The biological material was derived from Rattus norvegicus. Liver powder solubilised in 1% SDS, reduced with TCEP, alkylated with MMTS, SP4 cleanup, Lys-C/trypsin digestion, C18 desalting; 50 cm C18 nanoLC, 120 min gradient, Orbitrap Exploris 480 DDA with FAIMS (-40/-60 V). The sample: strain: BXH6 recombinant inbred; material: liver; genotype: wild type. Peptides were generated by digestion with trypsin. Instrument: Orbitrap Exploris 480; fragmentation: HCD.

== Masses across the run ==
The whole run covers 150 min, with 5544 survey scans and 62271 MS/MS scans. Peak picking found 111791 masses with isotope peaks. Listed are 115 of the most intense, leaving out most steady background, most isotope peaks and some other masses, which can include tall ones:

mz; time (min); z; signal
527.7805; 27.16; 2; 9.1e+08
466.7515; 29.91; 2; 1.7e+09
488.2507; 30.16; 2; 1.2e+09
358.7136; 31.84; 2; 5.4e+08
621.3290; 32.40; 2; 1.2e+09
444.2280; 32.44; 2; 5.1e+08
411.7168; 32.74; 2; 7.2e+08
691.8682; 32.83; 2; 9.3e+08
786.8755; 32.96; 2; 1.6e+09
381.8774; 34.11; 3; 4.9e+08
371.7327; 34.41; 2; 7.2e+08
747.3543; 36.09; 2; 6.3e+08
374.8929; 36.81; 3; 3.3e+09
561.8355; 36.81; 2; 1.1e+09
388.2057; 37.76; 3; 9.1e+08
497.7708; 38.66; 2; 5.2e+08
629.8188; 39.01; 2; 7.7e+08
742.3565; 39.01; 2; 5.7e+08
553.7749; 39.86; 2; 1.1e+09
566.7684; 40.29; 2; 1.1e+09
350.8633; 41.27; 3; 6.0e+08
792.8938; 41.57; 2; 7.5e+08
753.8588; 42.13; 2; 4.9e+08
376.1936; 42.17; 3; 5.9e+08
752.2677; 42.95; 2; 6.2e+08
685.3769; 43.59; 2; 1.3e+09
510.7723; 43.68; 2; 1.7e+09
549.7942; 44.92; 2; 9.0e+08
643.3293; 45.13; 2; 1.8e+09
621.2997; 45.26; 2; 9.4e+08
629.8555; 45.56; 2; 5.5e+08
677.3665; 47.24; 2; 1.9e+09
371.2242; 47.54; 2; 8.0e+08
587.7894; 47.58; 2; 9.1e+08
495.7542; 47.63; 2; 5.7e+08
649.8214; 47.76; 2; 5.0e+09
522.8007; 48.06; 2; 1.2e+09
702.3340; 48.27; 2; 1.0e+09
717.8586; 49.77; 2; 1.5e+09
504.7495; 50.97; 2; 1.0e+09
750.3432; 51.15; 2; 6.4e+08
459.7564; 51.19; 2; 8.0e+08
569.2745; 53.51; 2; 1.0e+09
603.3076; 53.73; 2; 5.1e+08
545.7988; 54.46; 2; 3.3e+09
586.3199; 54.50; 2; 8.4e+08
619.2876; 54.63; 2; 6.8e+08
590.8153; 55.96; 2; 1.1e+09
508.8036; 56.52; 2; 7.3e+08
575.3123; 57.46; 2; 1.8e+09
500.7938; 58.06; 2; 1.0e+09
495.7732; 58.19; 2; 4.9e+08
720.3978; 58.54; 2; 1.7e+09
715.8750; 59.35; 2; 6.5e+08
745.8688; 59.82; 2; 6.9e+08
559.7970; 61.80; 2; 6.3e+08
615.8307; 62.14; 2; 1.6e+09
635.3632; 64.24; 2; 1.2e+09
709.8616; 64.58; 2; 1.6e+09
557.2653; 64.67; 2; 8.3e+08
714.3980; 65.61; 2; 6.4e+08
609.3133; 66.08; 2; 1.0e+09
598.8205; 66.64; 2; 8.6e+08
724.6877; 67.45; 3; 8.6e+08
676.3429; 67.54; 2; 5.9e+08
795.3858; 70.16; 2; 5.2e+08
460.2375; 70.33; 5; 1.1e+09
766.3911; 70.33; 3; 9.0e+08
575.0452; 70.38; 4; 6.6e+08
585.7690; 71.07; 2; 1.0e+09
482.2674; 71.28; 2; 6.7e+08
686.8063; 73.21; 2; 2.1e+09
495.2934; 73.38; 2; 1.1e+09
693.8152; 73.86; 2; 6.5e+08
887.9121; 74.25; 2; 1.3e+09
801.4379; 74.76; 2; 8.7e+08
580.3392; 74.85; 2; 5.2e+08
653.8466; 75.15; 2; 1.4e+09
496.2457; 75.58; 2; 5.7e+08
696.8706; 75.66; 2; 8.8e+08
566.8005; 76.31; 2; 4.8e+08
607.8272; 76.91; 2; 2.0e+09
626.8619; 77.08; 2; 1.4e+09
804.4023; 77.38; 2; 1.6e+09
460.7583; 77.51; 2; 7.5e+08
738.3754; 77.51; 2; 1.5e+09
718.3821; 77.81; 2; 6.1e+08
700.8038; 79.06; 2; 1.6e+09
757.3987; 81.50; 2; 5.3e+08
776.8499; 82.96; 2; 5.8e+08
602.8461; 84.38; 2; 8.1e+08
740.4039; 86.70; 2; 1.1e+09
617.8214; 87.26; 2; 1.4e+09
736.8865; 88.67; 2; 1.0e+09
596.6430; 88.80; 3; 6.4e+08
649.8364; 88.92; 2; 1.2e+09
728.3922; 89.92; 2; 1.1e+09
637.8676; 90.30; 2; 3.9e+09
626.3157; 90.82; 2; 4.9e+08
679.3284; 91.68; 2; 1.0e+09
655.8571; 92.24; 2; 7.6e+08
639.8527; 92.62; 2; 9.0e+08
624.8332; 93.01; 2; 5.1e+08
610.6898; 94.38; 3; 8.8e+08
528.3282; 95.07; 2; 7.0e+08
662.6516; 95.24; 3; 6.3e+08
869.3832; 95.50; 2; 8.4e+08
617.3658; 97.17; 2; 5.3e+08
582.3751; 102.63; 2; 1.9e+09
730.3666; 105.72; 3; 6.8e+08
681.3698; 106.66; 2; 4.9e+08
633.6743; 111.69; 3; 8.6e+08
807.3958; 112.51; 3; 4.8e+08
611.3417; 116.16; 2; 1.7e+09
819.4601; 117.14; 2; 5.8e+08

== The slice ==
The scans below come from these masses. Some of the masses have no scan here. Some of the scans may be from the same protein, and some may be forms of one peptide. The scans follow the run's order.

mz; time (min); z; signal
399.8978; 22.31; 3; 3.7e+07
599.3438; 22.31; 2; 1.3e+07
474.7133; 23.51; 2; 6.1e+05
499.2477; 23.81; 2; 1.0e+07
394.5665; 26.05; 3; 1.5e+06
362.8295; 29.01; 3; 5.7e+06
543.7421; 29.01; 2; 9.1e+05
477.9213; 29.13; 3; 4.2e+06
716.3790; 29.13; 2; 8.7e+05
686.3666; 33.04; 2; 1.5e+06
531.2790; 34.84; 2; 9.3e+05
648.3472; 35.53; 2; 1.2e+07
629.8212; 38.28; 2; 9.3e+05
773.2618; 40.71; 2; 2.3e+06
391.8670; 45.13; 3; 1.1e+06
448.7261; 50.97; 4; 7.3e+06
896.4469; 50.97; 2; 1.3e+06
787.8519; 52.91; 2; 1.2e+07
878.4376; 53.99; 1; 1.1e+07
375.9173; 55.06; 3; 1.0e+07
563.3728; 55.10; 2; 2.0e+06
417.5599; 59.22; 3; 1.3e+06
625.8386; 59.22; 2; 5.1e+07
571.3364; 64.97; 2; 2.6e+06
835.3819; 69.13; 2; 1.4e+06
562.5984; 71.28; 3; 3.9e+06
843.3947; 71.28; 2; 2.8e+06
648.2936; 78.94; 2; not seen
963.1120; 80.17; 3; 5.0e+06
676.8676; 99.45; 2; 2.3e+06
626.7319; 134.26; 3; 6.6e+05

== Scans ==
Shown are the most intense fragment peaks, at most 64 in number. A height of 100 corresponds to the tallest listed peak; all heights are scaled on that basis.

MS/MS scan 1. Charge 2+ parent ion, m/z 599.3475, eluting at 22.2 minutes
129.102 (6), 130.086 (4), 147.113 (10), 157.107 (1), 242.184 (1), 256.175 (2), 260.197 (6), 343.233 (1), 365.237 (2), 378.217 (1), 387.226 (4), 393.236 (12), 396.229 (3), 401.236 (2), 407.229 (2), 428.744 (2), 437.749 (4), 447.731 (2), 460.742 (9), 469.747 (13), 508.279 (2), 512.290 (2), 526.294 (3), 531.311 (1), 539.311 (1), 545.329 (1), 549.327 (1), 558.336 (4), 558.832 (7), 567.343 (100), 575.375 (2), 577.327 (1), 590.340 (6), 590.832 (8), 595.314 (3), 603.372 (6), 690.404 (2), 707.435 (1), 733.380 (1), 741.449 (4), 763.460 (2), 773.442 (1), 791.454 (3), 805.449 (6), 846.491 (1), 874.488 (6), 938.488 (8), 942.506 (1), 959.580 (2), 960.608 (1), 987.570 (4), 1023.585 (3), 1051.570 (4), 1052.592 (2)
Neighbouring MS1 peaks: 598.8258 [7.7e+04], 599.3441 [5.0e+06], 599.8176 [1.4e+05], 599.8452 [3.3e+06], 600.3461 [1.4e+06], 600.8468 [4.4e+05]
Assignment: RVHPISTM[Oxidation]IK (confident)
Protein: L-lactate dehydrogenase A chain (Ldha, P04642)
Annotated peaks: 147.11 y1 | 260.20 y2 | 407.23 y3 | 508.28 y4 | 595.31 y5 | 805.45 y7 | 942.51 y8 | 256.18 b2 | 393.24 b3 | 603.37 b5 | 690.40 b6 | 791.45 b7 | 396.23 b7 2+ | 938.49 b8 | 469.75 b8 2+ | 1051.57 b9 | 526.29 b9 2+ | 129.10 y1-H2O | 130.09 y1-NH3 | 343.23 y3-CH4SO | 531.31 y5-CH4SO | 741.45 y7-CH4SO | 512.29 y9-H2O 2+ | 773.44 b7-H2O | 387.23 b7-H2O 2+ | 874.49 b8-CH4SO | 460.74 b8-H2O 2+ | 987.57 b9-CH4SO | 365.24 a3 | 575.38 a5 | 763.46 a7 | 567.34 precursor-CH4SO 2+ | 590.34 precursor-H2O 2+ | 590.83 precursor-NH3 2+

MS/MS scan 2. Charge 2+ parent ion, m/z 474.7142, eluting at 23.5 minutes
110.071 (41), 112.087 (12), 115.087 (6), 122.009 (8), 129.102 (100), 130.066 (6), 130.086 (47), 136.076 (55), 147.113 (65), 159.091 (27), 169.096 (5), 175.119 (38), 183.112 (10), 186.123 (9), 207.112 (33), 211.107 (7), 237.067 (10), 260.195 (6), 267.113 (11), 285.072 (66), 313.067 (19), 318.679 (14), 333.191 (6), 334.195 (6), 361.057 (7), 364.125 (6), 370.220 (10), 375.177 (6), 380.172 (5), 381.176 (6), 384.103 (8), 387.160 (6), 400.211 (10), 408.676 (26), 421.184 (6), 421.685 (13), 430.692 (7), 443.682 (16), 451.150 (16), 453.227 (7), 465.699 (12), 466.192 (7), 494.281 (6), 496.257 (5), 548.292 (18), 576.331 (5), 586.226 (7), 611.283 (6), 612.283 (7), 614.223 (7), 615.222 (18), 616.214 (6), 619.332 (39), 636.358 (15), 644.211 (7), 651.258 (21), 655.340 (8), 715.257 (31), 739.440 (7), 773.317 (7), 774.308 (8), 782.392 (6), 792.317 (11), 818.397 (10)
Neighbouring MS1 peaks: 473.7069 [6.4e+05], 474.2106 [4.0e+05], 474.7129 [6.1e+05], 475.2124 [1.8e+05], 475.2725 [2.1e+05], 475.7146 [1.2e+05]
Assignment: C[Methylthio]YAAYRR (probable)
Protein: Hydroxymethylglutaryl-CoA synthase, mitochondrial (Hmgcs2, P22791)
Annotated peaks: 175.12 y1 | 494.28 y3 | 636.36 y5 | 318.68 y5 2+ | 400.21 y6 2+ | 313.07 b2 | 384.10 b3 | 774.31 b6 | 548.29 y4-NH3 | 619.33 y5-NH3 | 782.39 y6-NH3 | 122.01 a1 | 285.07 a2 | 465.70 precursor-H2O 2+ | 466.19 precursor-NH3 2+ | 112.09 imm. R-NH3 | 136.08 imm. Y

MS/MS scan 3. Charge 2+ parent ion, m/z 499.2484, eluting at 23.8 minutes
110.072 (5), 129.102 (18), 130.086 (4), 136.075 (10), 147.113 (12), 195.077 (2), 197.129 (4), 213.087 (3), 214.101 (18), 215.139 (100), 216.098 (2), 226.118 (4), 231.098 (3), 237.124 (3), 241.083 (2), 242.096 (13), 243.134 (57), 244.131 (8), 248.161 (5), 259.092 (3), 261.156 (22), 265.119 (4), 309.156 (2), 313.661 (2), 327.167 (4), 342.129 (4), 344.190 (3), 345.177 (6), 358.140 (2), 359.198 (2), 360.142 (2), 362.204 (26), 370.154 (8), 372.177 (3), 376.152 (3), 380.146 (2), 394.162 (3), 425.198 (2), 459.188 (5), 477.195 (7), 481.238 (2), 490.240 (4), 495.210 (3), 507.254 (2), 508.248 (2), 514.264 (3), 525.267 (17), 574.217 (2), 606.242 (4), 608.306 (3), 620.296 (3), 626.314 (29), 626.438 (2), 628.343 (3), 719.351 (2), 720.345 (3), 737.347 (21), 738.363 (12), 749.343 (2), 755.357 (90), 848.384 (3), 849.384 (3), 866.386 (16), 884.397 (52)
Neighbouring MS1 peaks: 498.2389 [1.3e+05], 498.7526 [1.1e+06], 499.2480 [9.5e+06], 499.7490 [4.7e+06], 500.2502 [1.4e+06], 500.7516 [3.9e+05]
Assignment: LEETYTNK (confident)
Protein: Hydroxymethylglutaryl-CoA synthase, mitochondrial (Hmgcs2, P22791)
Annotated peaks: 147.11 y1 | 261.16 y2 | 362.20 y3 | 525.27 y4 | 626.31 y5 | 313.66 y5 2+ | 755.36 y6 | 884.40 y7 | 243.13 b2 | 372.18 b3 | 129.10 y1-H2O | 130.09 y1-NH3 | 244.13 y2-NH3 | 344.19 y3-H2O | 345.18 y3-NH3 | 507.25 y4-H2O | 608.31 y5-H2O | 866.39 y7-H2O | 215.14 a2 | 490.24 precursor-H2O 2+ | 213.09 ET-H2O internal | 216.10 TN internal | 231.10 ET internal | 237.12 TY-CO internal | 241.08 EE-H2O internal | 259.09 EE internal | 265.12 TY internal | 342.13 EET-H2O internal | 360.14 EET internal | 376.15 ETY-H2O internal | 394.16 ETY internal | 495.21 ETYT internal | 136.08 imm. Y

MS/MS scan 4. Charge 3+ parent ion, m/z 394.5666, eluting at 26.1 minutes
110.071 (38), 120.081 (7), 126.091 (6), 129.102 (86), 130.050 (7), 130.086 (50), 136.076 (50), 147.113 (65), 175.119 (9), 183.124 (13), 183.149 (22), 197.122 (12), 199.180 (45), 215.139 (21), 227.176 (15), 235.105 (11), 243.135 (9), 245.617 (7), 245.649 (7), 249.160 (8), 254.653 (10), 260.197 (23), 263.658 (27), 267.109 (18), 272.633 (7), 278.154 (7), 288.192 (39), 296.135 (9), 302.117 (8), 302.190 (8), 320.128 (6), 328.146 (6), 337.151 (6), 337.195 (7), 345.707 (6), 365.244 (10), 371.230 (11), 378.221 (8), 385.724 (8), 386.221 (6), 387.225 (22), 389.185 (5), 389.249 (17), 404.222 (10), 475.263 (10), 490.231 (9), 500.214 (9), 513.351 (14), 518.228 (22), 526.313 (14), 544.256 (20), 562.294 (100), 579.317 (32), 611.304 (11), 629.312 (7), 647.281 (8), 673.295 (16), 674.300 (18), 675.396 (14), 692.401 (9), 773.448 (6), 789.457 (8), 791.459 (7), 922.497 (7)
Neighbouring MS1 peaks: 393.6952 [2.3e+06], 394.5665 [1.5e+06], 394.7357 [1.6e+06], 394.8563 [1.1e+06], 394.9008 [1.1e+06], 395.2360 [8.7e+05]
Compared with scan 1, the neutral mass is about 16.00 Da lighter. The peaks in common include that scan's b7, y1 and y2. Moved by the same mass: scan 1's b8 to 922.50, y5 to 579.32, y7 to 789.46.
Assignment: RVHPISTMIK (confident)
Protein: L-lactate dehydrogenase A chain (Ldha, P04642)
Annotated peaks: 147.11 y1 | 260.20 y2 | 579.32 y5 | 692.40 y6 | 789.46 y7 | 197.12 b3 2+ | 245.65 b4 2+ | 302.19 b5 2+ | 345.71 b6 2+ | 791.46 b7 | 922.50 b8 | 129.10 y1-H2O | 130.09 y1-NH3 | 475.26 y4-NH3 | 562.29 y5-NH3 | 120.08 b2-NH3 2+ | 337.20 b6-NH3 2+ | 773.45 b7-H2O | 387.23 b7-H2O 2+ | 365.24 a3 | 302.12 STM-H2O internal | 320.13 STM internal | 110.07 imm. H

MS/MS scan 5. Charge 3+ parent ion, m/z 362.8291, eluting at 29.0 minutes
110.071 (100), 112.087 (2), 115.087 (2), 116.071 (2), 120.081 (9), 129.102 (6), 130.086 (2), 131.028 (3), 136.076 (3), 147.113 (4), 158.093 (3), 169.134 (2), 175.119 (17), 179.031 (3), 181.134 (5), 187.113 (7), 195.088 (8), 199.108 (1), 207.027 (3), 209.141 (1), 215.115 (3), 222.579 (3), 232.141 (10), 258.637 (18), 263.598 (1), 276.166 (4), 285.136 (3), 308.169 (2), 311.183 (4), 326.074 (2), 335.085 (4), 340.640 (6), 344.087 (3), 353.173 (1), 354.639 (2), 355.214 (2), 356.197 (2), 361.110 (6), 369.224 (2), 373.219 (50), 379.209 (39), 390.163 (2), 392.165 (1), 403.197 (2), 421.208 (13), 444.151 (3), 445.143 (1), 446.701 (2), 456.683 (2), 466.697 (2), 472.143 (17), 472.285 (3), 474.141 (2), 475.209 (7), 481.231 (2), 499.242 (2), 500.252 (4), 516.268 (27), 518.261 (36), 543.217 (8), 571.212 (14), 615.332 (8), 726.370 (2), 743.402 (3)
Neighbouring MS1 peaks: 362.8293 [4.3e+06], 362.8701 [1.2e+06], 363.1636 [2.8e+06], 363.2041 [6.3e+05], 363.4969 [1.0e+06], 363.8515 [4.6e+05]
Assignment: HGC[Methylthio]QVHFGR (confident)
Protein: Glycogen [starch] synthase, liver (Gys2, P17625)
Annotated peaks: 175.12 y1 | 232.14 y2 | 379.21 y3 | 516.27 y4 | 258.64 y4 2+ | 615.33 y5 | 308.17 y5 2+ | 743.40 y6 | 446.70 y7 2+ | 475.21 y8 2+ | 195.09 b2 | 344.09 b3 | 472.14 b4 | 571.21 b5 | 354.64 b6 2+ | 456.68 b8 2+ | 158.09 y1-NH3 | 215.12 y2-NH3 | 499.24 y4-NH3 | 726.37 y6-NH3 | 466.70 y8-NH3 2+ | 326.07 b3-H2O | 444.15 a4 | 543.22 a5 | 179.03 GC[Methylthio]-CO internal | 207.03 GC[Methylthio] internal | 285.14 HF internal | 335.09 GC[Methylthio]Q internal | 110.07 imm. H | 112.09 imm. R-NH3 | 120.08 imm. F
Probably mixed in: KYEPPVPTR/3 at m/z 362.87, with 276.17 y2 | 373.22 y3 | 421.21 b3 | 472.29 y4 | 518.26 b4

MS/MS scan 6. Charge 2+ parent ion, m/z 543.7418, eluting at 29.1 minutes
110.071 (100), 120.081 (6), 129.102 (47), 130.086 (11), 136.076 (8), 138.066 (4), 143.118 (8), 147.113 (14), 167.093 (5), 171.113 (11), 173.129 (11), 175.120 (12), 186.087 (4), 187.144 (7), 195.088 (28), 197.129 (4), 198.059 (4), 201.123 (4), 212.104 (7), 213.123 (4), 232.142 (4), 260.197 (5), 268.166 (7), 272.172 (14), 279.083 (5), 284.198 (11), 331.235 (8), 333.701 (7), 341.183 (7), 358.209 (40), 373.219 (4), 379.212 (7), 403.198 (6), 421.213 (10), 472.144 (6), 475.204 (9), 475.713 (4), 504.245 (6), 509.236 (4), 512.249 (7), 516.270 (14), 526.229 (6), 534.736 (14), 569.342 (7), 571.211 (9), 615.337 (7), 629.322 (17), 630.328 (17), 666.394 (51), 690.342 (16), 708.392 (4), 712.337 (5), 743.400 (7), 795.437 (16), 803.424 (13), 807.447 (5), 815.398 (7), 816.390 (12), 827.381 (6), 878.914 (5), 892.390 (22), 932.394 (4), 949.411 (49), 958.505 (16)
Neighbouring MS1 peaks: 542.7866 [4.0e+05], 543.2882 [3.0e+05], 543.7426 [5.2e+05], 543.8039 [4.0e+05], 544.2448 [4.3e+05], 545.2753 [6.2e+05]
The same neutral mass as scan 5, at another charge and at about the same time. Shared peaks include scan 5's b5, y1, y2, y3, y4, y5, y6 and y8 2+.
Assignment: HGC[Methylthio]QVHFGR (confident)
Protein: Glycogen [starch] synthase, liver (Gys2, P17625)
Annotated peaks: 175.12 y1 | 232.14 y2 | 379.21 y3 | 516.27 y4 | 615.34 y5 | 743.40 y6 | 892.39 y7 | 949.41 y8 | 475.20 y8 2+ | 195.09 b2 | 472.14 b4 | 571.21 b5 | 932.39 y8-NH3 | 167.09 a2 | 534.74 precursor-H2O 2+ | 110.07 imm. H | 120.08 imm. F

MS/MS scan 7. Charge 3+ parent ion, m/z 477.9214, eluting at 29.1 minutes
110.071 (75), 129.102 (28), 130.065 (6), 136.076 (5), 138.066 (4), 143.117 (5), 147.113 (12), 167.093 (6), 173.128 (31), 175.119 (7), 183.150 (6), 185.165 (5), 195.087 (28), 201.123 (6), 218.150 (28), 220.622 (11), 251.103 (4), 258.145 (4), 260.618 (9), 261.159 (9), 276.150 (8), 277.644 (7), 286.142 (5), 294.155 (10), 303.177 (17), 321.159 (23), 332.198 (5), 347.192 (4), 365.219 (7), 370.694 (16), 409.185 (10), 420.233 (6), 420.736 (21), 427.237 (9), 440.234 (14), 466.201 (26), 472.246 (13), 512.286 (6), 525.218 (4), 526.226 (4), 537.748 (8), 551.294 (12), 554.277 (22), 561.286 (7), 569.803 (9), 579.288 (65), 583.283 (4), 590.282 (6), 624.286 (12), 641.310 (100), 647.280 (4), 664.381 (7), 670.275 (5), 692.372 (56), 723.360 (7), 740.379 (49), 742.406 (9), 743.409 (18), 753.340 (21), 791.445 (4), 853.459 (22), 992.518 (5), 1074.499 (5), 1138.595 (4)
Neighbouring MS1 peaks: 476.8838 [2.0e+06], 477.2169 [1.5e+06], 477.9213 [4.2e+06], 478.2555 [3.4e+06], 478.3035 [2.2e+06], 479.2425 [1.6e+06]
Assignment: HGVDGILVSNHGAR (confident)
Protein: 2-Hydroxyacid oxidase 1 (Hao1, B0BNF9)
Annotated peaks: 175.12 y1 | 303.18 y3 | 440.23 y4 | 220.62 y4 2+ | 554.28 y5 | 277.64 y5 2+ | 641.31 y6 | 321.16 y6 2+ | 740.38 y7 | 370.69 y7 2+ | 853.46 y8 | 427.24 y8 2+ | 512.29 y10 2+ | 1138.60 y11 | 569.80 y11 2+ | 195.09 b2 | 294.16 b3 | 409.19 b4 | 466.20 b5 | 579.29 b6 | 692.37 b7 | 791.45 b8 | 992.52 b10 | 624.29 y6-NH3 | 723.36 y7-NH3 | 276.15 b3-H2O | 561.29 b6-H2O | 167.09 a2 | 551.29 a6 | 664.38 a7 | 472.25 precursor-NH3 3+ | 286.14 DGI internal | 110.07 imm. H

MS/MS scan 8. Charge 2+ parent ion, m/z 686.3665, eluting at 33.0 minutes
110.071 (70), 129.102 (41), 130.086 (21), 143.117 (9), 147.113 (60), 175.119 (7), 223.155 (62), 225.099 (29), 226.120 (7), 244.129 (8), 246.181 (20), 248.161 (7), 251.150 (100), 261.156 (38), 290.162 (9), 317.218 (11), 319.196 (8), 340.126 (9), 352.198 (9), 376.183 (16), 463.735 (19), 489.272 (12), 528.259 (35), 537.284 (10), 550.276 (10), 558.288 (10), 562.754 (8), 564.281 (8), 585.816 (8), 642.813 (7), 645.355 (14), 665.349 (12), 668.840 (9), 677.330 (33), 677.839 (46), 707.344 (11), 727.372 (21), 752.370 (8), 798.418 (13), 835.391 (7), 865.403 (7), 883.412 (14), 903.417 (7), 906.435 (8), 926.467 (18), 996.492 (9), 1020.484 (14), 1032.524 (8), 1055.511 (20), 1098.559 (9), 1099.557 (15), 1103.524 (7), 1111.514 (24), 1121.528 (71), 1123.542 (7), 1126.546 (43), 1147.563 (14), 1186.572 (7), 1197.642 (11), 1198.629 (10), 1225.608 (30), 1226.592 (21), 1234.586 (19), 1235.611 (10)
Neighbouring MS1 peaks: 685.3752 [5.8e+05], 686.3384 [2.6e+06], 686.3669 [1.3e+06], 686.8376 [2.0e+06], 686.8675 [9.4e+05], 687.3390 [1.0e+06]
Assignment: GILRGDDAQEAVK (confident)
Protein: 2-Hydroxyacid oxidase 1 (Hao1, B0BNF9)
Annotated peaks: 147.11 y1 | 246.18 y2 | 317.22 y3 | 645.36 y6 | 727.37 b7 | 926.47 b9 | 463.74 b9 2+ | 1055.51 b10 | 528.26 b10 2+ | 1126.55 b11 | 1225.61 b12 | 129.10 y1-H2O | 130.09 y1-NH3 | 143.12 a2 | 1098.56 a11

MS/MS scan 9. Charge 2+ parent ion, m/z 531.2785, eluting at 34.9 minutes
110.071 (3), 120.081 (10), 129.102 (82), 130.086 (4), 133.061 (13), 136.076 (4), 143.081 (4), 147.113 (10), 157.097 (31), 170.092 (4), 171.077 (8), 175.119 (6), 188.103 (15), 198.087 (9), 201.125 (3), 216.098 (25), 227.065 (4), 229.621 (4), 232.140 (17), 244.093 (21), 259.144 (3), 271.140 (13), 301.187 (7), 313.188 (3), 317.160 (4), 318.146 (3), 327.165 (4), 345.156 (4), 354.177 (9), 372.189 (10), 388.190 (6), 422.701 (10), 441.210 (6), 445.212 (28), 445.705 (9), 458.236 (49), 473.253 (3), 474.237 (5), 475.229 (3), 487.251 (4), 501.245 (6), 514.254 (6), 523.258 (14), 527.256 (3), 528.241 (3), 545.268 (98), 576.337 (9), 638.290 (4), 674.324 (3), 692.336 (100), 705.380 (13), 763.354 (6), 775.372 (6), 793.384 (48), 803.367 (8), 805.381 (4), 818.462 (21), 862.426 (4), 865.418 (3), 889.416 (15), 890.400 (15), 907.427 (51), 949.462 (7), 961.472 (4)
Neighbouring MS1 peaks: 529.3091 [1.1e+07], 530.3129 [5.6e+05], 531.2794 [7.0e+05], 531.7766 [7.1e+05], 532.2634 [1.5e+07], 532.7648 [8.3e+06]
Assignment: DQLESTQLK (probable)
Protein: Huntingtin interacting protein 1 (Hip1, A0ABK0LGQ7)
Annotated peaks: 147.11 y1 | 576.34 y5 | 705.38 y6 | 818.46 y7 | 244.09 b2 | 129.10 y1-H2O | 130.09 y1-NH3 | 227.07 b2-NH3 | 216.10 a2
Probably mixed in: GVNTFSPEGR/2 at m/z 532.26, with 157.10 b2 | 175.12 y1 | 232.14 y2 | 271.14 b3 | 372.19 b4 | 458.24 y4 | 545.27 y5 | 692.34 y6 | 793.38 y7 | 907.43 y8

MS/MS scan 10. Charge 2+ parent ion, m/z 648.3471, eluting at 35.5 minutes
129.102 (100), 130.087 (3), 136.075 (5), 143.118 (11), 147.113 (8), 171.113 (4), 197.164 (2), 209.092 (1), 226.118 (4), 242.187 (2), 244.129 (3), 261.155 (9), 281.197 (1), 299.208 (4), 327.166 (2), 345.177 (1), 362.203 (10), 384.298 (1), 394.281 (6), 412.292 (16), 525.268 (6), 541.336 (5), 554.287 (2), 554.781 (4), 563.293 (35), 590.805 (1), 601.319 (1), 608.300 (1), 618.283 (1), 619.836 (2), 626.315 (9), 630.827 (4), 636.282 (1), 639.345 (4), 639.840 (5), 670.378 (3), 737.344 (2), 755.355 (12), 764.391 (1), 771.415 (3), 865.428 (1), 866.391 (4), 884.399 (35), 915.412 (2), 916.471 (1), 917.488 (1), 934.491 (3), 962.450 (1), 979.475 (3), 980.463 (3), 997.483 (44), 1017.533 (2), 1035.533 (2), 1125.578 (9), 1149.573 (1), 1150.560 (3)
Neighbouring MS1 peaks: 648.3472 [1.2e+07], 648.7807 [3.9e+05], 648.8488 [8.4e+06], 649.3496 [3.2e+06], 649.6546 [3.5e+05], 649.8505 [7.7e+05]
Against scan 3, this peptide measures about 298.20 Da heavier. The peaks in common include that scan's y1, y2, y3, y4, y5, y6 and y7. Shifted by that mass: that scan's b2 to 541.34 (b5 here), b3 to 670.38 (b6 here).
Assignment: GLKLEETYTNK (confident)
Protein: Hydroxymethylglutaryl-CoA synthase, mitochondrial (Hmgcs2, P22791)
Annotated peaks: 147.11 y1 | 261.16 y2 | 362.20 y3 | 525.27 y4 | 626.32 y5 | 755.36 y6 | 884.40 y7 | 997.48 y8 | 1125.58 y9 | 563.29 y9 2+ | 619.84 y10 2+ | 171.11 b2 | 299.21 b3 | 412.29 b4 | 541.34 b5 | 670.38 b6 | 934.49 b8 | 1035.53 b9 | 1149.57 b10 | 129.10 y1-H2O | 130.09 y1-NH3 | 244.13 y2-NH3 | 345.18 y3-NH3 | 608.30 y5-H2O | 737.34 y6-H2O | 866.39 y7-H2O | 979.48 y8-H2O | 980.46 y8-NH3 | 554.29 y9-H2O 2+ | 554.78 y9-NH3 2+ | 281.20 b3-H2O | 394.28 b4-H2O | 916.47 b8-H2O | 1017.53 b9-H2O | 143.12 a2 | 384.30 a4 | 639.35 precursor-H2O 2+ | 242.19 LK internal | 136.08 imm. Y

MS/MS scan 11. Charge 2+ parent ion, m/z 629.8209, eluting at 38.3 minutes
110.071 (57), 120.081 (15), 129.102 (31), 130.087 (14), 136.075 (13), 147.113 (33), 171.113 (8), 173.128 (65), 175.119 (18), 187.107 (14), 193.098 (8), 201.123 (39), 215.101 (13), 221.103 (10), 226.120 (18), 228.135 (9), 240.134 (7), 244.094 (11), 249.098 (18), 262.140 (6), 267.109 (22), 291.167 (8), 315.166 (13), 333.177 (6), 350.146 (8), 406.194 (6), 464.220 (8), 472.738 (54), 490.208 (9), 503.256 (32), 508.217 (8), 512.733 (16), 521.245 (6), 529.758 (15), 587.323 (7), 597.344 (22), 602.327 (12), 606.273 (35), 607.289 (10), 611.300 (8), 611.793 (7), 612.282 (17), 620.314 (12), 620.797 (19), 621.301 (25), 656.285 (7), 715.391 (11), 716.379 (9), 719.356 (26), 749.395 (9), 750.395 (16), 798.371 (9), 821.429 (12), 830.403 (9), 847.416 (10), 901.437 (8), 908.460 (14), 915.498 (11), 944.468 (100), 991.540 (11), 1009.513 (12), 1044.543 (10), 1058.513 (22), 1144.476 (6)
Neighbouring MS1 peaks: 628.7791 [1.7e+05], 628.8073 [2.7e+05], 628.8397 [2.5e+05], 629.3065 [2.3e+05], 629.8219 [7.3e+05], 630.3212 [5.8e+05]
Assignment: SLNPQLGTDADK (confident)
Protein: L-lactate dehydrogenase A chain (Ldha, P04642)
Annotated peaks: 147.11 y1 | 262.14 y2 | 333.18 y3 | 606.27 y6 | 719.36 y7 | 847.42 y8 | 944.47 y9 | 472.74 y9 2+ | 1058.51 y10 | 529.76 y10 2+ | 201.12 b2 | 315.17 b3 | 129.10 y1-H2O | 130.09 y1-NH3 | 464.22 y9-NH3 2+ | 521.25 y10-NH3 2+ | 173.13 a2 | 621.30 precursor-NH3 2+ | 171.11 LG internal | 226.12 PQ internal | 228.14 LN internal

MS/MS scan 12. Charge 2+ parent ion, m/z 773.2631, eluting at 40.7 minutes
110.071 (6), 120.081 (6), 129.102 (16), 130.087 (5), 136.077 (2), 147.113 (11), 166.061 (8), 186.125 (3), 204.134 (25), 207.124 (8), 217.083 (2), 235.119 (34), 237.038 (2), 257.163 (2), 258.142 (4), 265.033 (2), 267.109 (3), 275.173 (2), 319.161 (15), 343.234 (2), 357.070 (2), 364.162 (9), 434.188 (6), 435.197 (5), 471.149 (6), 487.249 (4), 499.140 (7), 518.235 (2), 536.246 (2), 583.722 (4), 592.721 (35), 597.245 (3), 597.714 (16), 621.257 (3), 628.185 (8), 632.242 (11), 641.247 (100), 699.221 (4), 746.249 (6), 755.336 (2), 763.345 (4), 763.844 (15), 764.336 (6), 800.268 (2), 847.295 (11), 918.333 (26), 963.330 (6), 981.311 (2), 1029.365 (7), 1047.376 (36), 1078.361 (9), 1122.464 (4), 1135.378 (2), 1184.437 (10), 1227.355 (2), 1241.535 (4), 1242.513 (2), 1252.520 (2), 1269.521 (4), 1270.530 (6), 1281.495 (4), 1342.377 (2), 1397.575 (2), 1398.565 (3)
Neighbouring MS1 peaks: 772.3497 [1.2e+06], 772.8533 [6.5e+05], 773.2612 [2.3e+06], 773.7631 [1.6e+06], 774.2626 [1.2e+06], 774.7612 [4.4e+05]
Assignment: C[Methylthio]DPHEATC[Methylthio]YDDGK (confident)
Protein: Fibronectin (Fn1, P04937)
Annotated peaks: 147.11 y1 | 204.13 y2 | 319.16 y3 | 434.19 y4 | 746.25 y6 | 847.30 y7 | 918.33 y8 | 1047.38 y9 | 1184.44 y10 | 592.72 y10 2+ | 1281.50 y11 | 641.25 y11 2+ | 265.03 b2 | 499.14 b4 | 628.19 b5 | 699.22 b6 | 800.27 b7 | 1227.36 b10 | 1342.38 b11 | 129.10 y1-H2O | 130.09 y1-NH3 | 186.13 y2-H2O | 1029.37 y9-H2O | 632.24 y11-H2O 2+ | 237.04 a2 | 471.15 a4 | 207.12 PH-CO internal | 235.12 PH internal | 267.11 HE internal | 364.16 PHE internal | 435.20 PHEA internal | 536.25 PHEAT internal | 110.07 imm. H | 136.08 imm. Y

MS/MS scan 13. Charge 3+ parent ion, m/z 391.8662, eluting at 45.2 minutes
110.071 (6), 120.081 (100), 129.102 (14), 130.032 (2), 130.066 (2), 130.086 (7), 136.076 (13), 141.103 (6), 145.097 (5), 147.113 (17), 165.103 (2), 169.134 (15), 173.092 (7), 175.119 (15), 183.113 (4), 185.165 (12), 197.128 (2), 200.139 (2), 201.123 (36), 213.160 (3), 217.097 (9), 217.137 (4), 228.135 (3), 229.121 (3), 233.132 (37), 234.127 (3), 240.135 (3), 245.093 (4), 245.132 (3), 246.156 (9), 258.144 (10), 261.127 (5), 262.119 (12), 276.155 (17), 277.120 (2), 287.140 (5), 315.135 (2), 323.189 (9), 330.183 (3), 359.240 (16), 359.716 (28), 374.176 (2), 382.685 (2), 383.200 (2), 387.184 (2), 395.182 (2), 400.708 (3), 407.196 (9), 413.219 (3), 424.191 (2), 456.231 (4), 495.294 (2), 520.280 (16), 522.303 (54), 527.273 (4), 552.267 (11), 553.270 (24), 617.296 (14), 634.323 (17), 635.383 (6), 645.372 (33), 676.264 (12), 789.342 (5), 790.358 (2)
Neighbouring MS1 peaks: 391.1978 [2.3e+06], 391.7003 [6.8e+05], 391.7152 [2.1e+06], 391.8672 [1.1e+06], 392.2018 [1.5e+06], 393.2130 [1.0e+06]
Assignment: LVTALC[Methylthio]ASGHR (probable)
Protein: dTMP kinase (Dtymk, A0ABK0L3Q7)
Annotated peaks: 175.12 y1 | 456.23 y4 | 527.27 y5 | 676.26 y6 | 789.34 y7 | 395.18 y7 2+ | 213.16 b2 | 185.17 a2 | 110.07 imm. H

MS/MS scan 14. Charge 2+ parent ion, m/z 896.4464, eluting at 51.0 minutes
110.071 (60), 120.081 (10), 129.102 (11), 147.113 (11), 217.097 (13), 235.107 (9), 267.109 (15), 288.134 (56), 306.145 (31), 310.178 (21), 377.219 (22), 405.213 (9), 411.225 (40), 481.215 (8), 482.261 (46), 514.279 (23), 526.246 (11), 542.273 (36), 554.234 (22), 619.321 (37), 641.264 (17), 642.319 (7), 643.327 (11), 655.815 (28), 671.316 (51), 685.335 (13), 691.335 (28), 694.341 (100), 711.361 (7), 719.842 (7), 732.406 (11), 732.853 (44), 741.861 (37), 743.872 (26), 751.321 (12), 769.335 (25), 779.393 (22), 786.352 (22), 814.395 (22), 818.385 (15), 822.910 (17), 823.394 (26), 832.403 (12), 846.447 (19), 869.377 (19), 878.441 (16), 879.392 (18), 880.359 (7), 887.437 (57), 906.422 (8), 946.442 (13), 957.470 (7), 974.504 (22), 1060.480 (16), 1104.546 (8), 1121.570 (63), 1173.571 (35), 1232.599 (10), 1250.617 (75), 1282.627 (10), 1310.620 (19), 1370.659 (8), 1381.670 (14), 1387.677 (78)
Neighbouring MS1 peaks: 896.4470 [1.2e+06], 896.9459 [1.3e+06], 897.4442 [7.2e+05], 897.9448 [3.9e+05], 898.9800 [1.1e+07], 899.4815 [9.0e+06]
Assignment: FSAVHEFQNLHATYK (confident)
Protein: Glycogen [starch] synthase, liver (Gys2, P17625)
Annotated peaks: 147.11 y1 | 310.18 y2 | 411.23 y3 | 482.26 y4 | 619.32 y5 | 732.41 y6 | 846.45 y7 | 974.50 y8 | 1121.57 y9 | 1250.62 y10 | 1387.68 y11 | 694.34 y11 2+ | 743.87 y12 2+ | 779.39 y13 2+ | 822.91 y14 2+ | 235.11 b2 | 306.15 b3 | 405.21 b4 | 542.27 b5 | 671.32 b6 | 818.39 b7 | 946.44 b8 | 1060.48 b9 | 1173.57 b10 | 1310.62 b11 | 655.82 b11 2+ | 1381.67 b12 | 691.34 b12 2+ | 741.86 b13 2+ | 823.39 b14 2+ | 129.10 y1-H2O | 957.47 y8-NH3 | 1104.55 y9-NH3 | 1232.60 y10-H2O | 1370.66 y11-NH3 | 685.34 y11-H2O 2+ | 217.10 b2-H2O | 288.13 b3-H2O | 732.85 b13-H2O 2+ | 814.40 b14-H2O 2+ | 377.22 a4 | 514.28 a5 | 1282.63 a11 | 887.44 precursor-H2O 2+ | 267.11 HE internal | 110.07 imm. H | 120.08 imm. F

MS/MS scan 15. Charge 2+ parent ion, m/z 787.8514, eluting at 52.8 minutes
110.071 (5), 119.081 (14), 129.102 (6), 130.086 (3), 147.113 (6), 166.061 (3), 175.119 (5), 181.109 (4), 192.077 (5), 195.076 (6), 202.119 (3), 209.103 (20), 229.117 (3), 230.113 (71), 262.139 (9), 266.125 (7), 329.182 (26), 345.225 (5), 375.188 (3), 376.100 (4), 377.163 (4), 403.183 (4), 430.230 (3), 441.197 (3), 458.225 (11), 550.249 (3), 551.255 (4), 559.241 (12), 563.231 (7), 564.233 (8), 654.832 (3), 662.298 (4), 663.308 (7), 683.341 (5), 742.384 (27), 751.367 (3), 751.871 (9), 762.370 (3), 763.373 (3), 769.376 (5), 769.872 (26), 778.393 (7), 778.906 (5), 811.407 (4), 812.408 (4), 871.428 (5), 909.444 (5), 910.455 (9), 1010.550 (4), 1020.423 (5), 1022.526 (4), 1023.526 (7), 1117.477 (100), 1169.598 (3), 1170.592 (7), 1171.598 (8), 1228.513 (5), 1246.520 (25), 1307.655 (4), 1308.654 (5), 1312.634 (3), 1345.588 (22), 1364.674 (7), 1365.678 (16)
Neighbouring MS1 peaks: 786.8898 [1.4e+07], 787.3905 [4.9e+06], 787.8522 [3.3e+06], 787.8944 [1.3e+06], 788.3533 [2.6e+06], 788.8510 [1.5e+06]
Assignment: TQVEPC[Methylthio]EPANDAVR (confident)
Protein: Glycogen [starch] synthase, liver (Gys2, P17625)
Annotated peaks: 175.12 y1 | 345.23 y3 | 742.38 y7 | 871.43 y8 | 1020.42 y9 | 1117.48 y10 | 559.24 y10 2+ | 1246.52 y11 | 1345.59 y12 | 230.11 b2 | 329.18 b3 | 458.23 b4 | 1228.51 y11-H2O | 441.20 b4-NH3 | 202.12 a2 | 430.23 a4 | 229.12 VE internal | 376.10 EPC[Methylthio] internal

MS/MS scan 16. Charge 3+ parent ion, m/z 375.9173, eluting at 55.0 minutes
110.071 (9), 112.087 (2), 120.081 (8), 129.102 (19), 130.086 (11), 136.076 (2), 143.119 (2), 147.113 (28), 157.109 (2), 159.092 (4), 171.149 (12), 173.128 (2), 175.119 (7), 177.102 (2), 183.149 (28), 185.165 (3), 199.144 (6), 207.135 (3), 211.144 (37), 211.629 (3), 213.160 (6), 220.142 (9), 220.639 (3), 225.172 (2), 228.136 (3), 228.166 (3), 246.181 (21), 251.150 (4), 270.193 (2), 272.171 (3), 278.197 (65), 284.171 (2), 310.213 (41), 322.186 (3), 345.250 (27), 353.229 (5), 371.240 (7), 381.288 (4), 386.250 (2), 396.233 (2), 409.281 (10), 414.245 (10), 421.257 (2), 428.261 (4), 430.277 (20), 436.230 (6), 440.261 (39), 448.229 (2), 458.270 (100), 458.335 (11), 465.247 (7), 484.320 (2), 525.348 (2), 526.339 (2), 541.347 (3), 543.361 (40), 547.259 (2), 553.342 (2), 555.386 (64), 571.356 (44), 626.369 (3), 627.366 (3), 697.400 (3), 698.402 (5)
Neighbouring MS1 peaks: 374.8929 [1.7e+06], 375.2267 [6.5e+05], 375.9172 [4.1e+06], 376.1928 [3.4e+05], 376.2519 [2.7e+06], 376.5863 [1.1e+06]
Assignment: RLTSLPIVVK (confident)
Protein: 2-Hydroxyacid oxidase 1 (Hao1, B0BNF9)
Annotated peaks: 147.11 y1 | 246.18 y2 | 345.25 y3 | 173.13 y3 2+ | 458.34 y4 | 555.39 y5 | 278.20 y5 2+ | 270.19 b2 | 371.24 b3 | 458.27 b4 | 571.36 b5 | 129.10 y1-H2O | 130.09 y1-NH3 | 353.23 b3-H2O | 440.26 b4-H2O | 553.34 b5-H2O | 430.28 a4 | 543.36 a5 | 171.15 VV-CO internal | 183.15 LP-CO internal | 185.17 IV-CO internal | 199.14 VV internal | 211.14 LP internal | 213.16 IV internal | 310.21 PIV internal | 409.28 PIVV internal | 112.09 imm. R-NH3

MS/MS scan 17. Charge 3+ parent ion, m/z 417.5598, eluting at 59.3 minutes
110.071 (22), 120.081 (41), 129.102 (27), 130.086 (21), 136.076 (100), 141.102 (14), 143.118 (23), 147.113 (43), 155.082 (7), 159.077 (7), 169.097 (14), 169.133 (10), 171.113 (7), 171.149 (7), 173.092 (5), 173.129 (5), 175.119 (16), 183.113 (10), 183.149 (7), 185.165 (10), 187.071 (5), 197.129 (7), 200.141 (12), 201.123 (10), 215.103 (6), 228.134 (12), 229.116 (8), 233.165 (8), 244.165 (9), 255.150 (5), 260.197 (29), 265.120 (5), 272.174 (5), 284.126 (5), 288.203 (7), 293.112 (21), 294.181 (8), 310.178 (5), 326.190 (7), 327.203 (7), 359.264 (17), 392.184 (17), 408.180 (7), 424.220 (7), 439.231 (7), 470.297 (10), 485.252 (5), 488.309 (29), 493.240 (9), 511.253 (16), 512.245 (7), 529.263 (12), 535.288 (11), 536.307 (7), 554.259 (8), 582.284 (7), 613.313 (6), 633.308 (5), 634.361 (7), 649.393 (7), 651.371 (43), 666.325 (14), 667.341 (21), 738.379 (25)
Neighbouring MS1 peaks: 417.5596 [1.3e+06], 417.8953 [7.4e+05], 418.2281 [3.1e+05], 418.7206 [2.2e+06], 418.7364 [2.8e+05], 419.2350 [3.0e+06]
Assignment: QVVDSAYEVIK (confident)
Protein: L-lactate dehydrogenase A chain (Ldha, P04642)
Annotated peaks: 147.11 y1 | 260.20 y2 | 359.26 y3 | 488.31 y4 | 651.37 y5 | 326.19 y5 2+ | 228.13 b2 | 327.20 b3 | 529.26 b5 | 129.10 y1-H2O | 130.09 y1-NH3 | 470.30 y4-H2O | 310.18 b3-NH3 | 424.22 b4-H2O | 511.25 b5-H2O | 582.28 b6-H2O | 200.14 a2 | 159.08 SA internal | 215.10 VD internal | 265.12 YE-CO internal | 293.11 YE internal | 392.18 YEV internal | 136.08 imm. Y

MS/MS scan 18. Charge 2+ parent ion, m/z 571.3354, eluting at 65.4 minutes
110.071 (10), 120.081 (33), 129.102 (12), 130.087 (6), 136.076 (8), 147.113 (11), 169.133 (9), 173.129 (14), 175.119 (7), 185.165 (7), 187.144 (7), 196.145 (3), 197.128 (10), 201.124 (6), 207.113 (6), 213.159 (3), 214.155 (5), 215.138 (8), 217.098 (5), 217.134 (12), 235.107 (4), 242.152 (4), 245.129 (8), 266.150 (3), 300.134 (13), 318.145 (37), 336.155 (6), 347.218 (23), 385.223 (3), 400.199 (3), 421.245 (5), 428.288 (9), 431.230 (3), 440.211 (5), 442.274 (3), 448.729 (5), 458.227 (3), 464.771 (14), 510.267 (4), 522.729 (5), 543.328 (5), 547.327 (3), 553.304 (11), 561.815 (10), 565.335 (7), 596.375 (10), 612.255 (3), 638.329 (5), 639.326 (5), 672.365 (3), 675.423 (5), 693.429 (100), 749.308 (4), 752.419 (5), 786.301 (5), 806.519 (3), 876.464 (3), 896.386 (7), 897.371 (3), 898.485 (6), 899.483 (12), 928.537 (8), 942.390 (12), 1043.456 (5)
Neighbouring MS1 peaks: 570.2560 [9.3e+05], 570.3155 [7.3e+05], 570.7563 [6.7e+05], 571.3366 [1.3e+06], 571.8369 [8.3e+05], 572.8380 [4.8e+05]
Assignment: FSTIPPAPLAK (confident)
Protein: Hydroxymethylglutaryl-CoA synthase, mitochondrial (Hmgcs2, P22791)
Annotated peaks: 147.11 y1 | 428.29 y4 | 596.38 y6 | 693.43 y7 | 347.22 y7 2+ | 806.52 y8 | 235.11 b2 | 336.16 b3 | 129.10 y1-H2O | 130.09 y1-NH3 | 201.12 y2-NH3 | 217.10 b2-H2O | 318.15 b3-H2O | 431.23 b4-H2O | 207.11 a2 | 187.14 TI-CO internal | 197.13 TI-H2O internal | 215.14 TI internal | 266.15 PPA internal | 547.33 PPAPLA internal | 120.08 imm. F

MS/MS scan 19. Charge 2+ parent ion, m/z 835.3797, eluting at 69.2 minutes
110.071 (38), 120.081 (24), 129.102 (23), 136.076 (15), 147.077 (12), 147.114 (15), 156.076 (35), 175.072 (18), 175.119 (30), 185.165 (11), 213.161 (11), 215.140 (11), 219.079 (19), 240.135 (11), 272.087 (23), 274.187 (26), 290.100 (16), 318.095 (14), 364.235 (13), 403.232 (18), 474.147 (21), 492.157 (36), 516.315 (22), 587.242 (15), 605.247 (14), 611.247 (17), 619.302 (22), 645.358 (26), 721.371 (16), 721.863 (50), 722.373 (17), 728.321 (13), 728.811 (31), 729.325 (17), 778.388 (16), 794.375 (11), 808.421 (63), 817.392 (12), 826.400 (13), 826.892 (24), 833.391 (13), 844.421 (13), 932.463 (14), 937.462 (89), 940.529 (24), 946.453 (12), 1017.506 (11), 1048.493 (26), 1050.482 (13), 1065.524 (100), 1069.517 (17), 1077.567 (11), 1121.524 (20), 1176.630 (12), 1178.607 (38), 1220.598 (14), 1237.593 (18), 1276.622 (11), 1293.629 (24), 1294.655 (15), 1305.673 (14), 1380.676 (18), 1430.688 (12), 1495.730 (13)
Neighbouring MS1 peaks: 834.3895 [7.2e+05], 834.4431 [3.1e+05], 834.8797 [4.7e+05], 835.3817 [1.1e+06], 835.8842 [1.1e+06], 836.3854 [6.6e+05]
Assignment: SSDSDLQEYELEVR (confident)
Protein: Fibronectin type III domain containing 3B (Fndc3b, A0ABK0LL52)
Annotated peaks: 175.12 y1 | 274.19 y2 | 403.23 y3 | 516.32 y4 | 645.36 y5 | 808.42 y6 | 937.46 y7 | 1065.52 y8 | 1178.61 y9 | 1293.63 y10 | 1380.68 y11 | 175.07 b2 | 290.10 b3 | 492.16 b5 | 605.25 b6 | 1048.49 y8-NH3 | 272.09 b3-H2O | 474.15 b5-H2O | 147.08 a2 | 318.10 DSD internal | 136.08 imm. Y

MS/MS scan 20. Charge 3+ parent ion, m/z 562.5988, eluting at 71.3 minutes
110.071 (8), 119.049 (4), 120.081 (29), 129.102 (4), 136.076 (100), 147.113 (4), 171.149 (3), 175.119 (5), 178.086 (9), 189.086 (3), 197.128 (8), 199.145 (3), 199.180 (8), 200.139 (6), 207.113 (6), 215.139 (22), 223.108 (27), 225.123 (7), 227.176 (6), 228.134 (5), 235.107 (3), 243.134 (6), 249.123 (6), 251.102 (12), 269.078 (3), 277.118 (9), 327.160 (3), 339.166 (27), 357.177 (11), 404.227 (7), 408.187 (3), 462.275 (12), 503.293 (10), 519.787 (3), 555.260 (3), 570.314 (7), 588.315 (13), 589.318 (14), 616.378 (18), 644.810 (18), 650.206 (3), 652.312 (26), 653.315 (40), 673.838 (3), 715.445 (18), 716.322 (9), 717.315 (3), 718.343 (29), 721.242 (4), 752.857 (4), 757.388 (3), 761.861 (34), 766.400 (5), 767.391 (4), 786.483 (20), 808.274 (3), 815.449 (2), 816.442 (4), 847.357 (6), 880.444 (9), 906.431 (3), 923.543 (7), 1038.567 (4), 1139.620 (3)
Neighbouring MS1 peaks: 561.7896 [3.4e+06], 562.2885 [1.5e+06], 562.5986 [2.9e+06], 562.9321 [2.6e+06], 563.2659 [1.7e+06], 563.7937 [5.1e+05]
Assignment: YSFC[Methylthio]TDHAVLVQTR (confident)
Protein: Fibronectin (Fn1, P04937)
Annotated peaks: 175.12 y1 | 404.23 y3 | 503.29 y4 | 616.38 y5 | 715.45 y6 | 786.48 y7 | 923.54 y8 | 462.28 y8 2+ | 1038.57 y9 | 519.79 y9 2+ | 1139.62 y10 | 570.31 y10 2+ | 644.81 y11 2+ | 718.34 y12 2+ | 761.86 y13 2+ | 251.10 b2 | 752.86 y13-H2O 2+ | 223.11 a2 | 200.14 VQ-CO internal | 207.11 SF-CO internal | 228.13 VQ internal | 235.11 SF internal | 110.07 imm. H | 120.08 imm. F | 136.08 imm. Y

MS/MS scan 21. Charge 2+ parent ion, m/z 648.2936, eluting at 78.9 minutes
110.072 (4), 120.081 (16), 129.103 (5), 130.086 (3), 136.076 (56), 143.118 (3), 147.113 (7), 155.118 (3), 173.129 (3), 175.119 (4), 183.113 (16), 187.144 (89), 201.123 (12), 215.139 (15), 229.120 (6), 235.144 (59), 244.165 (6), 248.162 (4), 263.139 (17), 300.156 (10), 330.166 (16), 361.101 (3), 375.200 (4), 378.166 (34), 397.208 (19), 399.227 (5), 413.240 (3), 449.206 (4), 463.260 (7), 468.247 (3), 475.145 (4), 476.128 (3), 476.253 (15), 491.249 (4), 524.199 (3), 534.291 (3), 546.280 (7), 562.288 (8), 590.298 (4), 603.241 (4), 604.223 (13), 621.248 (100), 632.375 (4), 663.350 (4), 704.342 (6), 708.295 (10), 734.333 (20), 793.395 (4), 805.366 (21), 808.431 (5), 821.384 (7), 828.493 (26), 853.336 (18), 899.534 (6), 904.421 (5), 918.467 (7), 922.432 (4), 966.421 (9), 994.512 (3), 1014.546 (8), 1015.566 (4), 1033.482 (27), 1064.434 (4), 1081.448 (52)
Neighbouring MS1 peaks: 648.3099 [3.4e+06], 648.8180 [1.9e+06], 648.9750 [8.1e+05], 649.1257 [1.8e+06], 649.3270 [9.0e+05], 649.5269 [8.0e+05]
Assignment: TIDLC[Methylthio]NNPMTK (confident)
Protein: UDP-glucose:glycoprotein glucosyltransferase 1 (Uggt1, Q9JLA3)
Annotated peaks: 147.11 y1 | 248.16 y2 | 476.25 y4 | 590.30 y5 | 704.34 y6 | 853.34 y7 | 966.42 y8 | 1081.45 y9 | 215.14 b2 | 330.17 b3 | 129.10 y1-H2O | 130.09 y1-NH3 | 187.14 a2 | 475.15 C[Methylthio]NNP internal

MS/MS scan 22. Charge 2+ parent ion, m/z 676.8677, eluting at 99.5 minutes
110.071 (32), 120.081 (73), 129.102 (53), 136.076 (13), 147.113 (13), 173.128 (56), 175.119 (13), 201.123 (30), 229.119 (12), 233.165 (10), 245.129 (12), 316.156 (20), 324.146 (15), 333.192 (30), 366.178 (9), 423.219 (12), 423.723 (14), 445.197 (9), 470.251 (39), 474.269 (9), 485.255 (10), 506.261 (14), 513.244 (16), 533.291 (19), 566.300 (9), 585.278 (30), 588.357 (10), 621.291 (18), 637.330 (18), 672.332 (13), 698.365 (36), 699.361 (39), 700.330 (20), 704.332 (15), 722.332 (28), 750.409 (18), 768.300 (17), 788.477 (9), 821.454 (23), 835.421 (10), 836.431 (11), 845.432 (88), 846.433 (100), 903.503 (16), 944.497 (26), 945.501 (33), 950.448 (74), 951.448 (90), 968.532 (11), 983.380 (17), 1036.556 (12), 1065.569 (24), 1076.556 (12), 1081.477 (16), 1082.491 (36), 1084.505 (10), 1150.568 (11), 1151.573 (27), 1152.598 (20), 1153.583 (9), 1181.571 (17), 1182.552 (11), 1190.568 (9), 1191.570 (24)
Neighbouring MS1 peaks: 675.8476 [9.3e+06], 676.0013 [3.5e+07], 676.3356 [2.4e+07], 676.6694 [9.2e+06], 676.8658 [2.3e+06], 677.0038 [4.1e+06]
Assignment: SLSPFAIAYLDR (confident)
Protein: Transmembrane protein 214 (Tmem214, A1L1L2)
Annotated peaks: 175.12 y1 | 566.30 y4 | 637.33 y5 | 750.41 y6 | 821.45 y7 | 968.53 y8 | 1065.57 y9 | 533.29 y9 2+ | 1152.60 y10 | 201.12 b2 | 173.13 a2 | 120.08 imm. F | 136.08 imm. Y
Probably mixed in: KYDVDTLDMVFLDHWK/3 at m/z 675.67, with 147.11 y1 | 333.19 y2 | 470.25 y3 | 506.26 b4 | 585.28 y4 | 621.29 b5 | 698.37 y5 | 722.33 b6 | 835.42 b7 | 845.43 y6 | 944.50 y7 | 950.45 b8 | 1190.57 y9

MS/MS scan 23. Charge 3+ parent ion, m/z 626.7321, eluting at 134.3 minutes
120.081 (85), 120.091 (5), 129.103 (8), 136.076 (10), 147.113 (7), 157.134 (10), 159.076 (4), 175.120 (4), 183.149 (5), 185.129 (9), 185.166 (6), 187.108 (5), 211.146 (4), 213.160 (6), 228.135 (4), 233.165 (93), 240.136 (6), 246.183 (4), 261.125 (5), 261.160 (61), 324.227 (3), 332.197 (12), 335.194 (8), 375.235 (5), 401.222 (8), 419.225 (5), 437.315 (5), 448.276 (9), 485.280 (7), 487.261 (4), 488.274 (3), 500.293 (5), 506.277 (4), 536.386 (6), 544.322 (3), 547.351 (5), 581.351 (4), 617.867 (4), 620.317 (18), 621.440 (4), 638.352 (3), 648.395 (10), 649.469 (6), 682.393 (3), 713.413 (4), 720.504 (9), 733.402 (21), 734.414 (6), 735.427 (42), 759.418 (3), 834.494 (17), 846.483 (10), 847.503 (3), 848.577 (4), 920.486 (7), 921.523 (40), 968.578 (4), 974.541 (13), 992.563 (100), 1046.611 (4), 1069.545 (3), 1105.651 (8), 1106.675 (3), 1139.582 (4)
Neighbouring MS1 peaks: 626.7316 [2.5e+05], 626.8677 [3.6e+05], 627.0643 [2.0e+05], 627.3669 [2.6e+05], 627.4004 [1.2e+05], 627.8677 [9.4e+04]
Assignment: LAPLLLVLAQLINMSLR (probable)
Protein: UDP-glucose:glycoprotein glucosyltransferase 1 (Uggt1, Q9JLA3)
Annotated peaks: 175.12 y1 | 375.24 y3 | 506.28 y4 | 620.32 y5 | 733.40 y6 | 846.48 y7 | 974.54 y8 | 185.13 b2 | 621.44 b6 | 720.50 b7 | 488.27 y4-H2O | 157.13 a2
Probably mixed in: FLASVSTVLTSK/2 at m/z 626.87, with 147.11 y1 | 261.16 b2 | 332.20 b3 | 335.19 y3 | 448.28 y4 | 648.40 y6 | 735.43 y7 | 834.49 y8 | 921.52 y9 | 992.56 y10 | 1105.65 y11

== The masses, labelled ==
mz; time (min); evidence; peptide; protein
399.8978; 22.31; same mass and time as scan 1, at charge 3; RVHPISTM[Oxidation]IK; Ldha
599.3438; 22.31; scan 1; RVHPISTM[Oxidation]IK; Ldha
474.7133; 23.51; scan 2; C[Methylthio]YAAYRR; Hmgcs2
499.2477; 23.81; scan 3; LEETYTNK; Hmgcs2
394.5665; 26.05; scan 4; RVHPISTMIK; Ldha
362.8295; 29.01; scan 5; HGC[Methylthio]QVHFGR; Gys2
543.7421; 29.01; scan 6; HGC[Methylthio]QVHFGR; Gys2
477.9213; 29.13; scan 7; HGVDGILVSNHGAR; Hao1
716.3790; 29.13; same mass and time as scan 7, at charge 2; HGVDGILVSNHGAR; Hao1
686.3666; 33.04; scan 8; GILRGDDAQEAVK; Hao1
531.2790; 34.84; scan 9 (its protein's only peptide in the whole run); DQLESTQLK; Hip1 (rests on one peptide)
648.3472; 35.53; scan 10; GLKLEETYTNK; Hmgcs2
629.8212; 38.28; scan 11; SLNPQLGTDADK; Ldha
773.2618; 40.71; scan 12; C[Methylthio]DPHEATC[Methylthio]YDDGK; Fn1
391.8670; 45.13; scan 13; LVTALC[Methylthio]ASGHR; Dtymk
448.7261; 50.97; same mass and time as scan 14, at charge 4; FSAVHEFQNLHATYK; Gys2
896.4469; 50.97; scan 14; FSAVHEFQNLHATYK; Gys2
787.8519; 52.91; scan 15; TQVEPC[Methylthio]EPANDAVR; Gys2
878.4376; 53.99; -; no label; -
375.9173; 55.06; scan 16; RLTSLPIVVK; Hao1
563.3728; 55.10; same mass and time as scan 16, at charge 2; RLTSLPIVVK; Hao1
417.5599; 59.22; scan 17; QVVDSAYEVIK; Ldha
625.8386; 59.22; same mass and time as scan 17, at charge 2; QVVDSAYEVIK; Ldha
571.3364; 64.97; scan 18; FSTIPPAPLAK; Hmgcs2
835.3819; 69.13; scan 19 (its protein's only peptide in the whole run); SSDSDLQEYELEVR; Fndc3b (rests on one peptide)
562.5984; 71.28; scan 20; YSFC[Methylthio]TDHAVLVQTR; Fn1
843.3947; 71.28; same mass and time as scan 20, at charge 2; YSFC[Methylthio]TDHAVLVQTR; Fn1
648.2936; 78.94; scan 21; TIDLC[Methylthio]NNPMTK; Uggt1
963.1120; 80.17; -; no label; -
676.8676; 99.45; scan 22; SLSPFAIAYLDR; Tmem214
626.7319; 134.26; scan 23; LAPLLLVLAQLINMSLR; Uggt1

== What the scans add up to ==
- Scans 1, 4, 11 and 17: 3 peptides of L-lactate dehydrogenase A chain (Ldha, P04642). These scans cover residues 213-224, 233-243 and 269-278 of its 332 residues.
- Scans 2, 3, 10 and 18: 4 peptides of Hydroxymethylglutaryl-CoA synthase, mitochondrial (Hmgcs2, P22791). These scans cover residues 36-46, 269-275 and 340-350 of its 508 residues.
- Scans 5, 6, 14 and 15: 3 peptides of Glycogen [starch] synthase, liver (Gys2, P17625). These scans cover residues 76-89, 98-106 and 287-301 of its 704 residues.
- Scans 7, 8 and 16: 3 peptides of 2-Hydroxyacid oxidase 1 (Hao1, B0BNF9). These scans cover residues 227-263 of its 370 residues.
- Scans 12 and 20: 2 peptides of Fibronectin (Fn1, P04937). These scans cover residues 398-411 and 2378-2390 of its 2477 residues.
- Scans 21 and 23: 2 peptides of UDP-glucose:glycoprotein glucosyltransferase 1 (Uggt1, Q9JLA3). These scans cover residues 1003-1019 and 1489-1499 of its 1551 residues.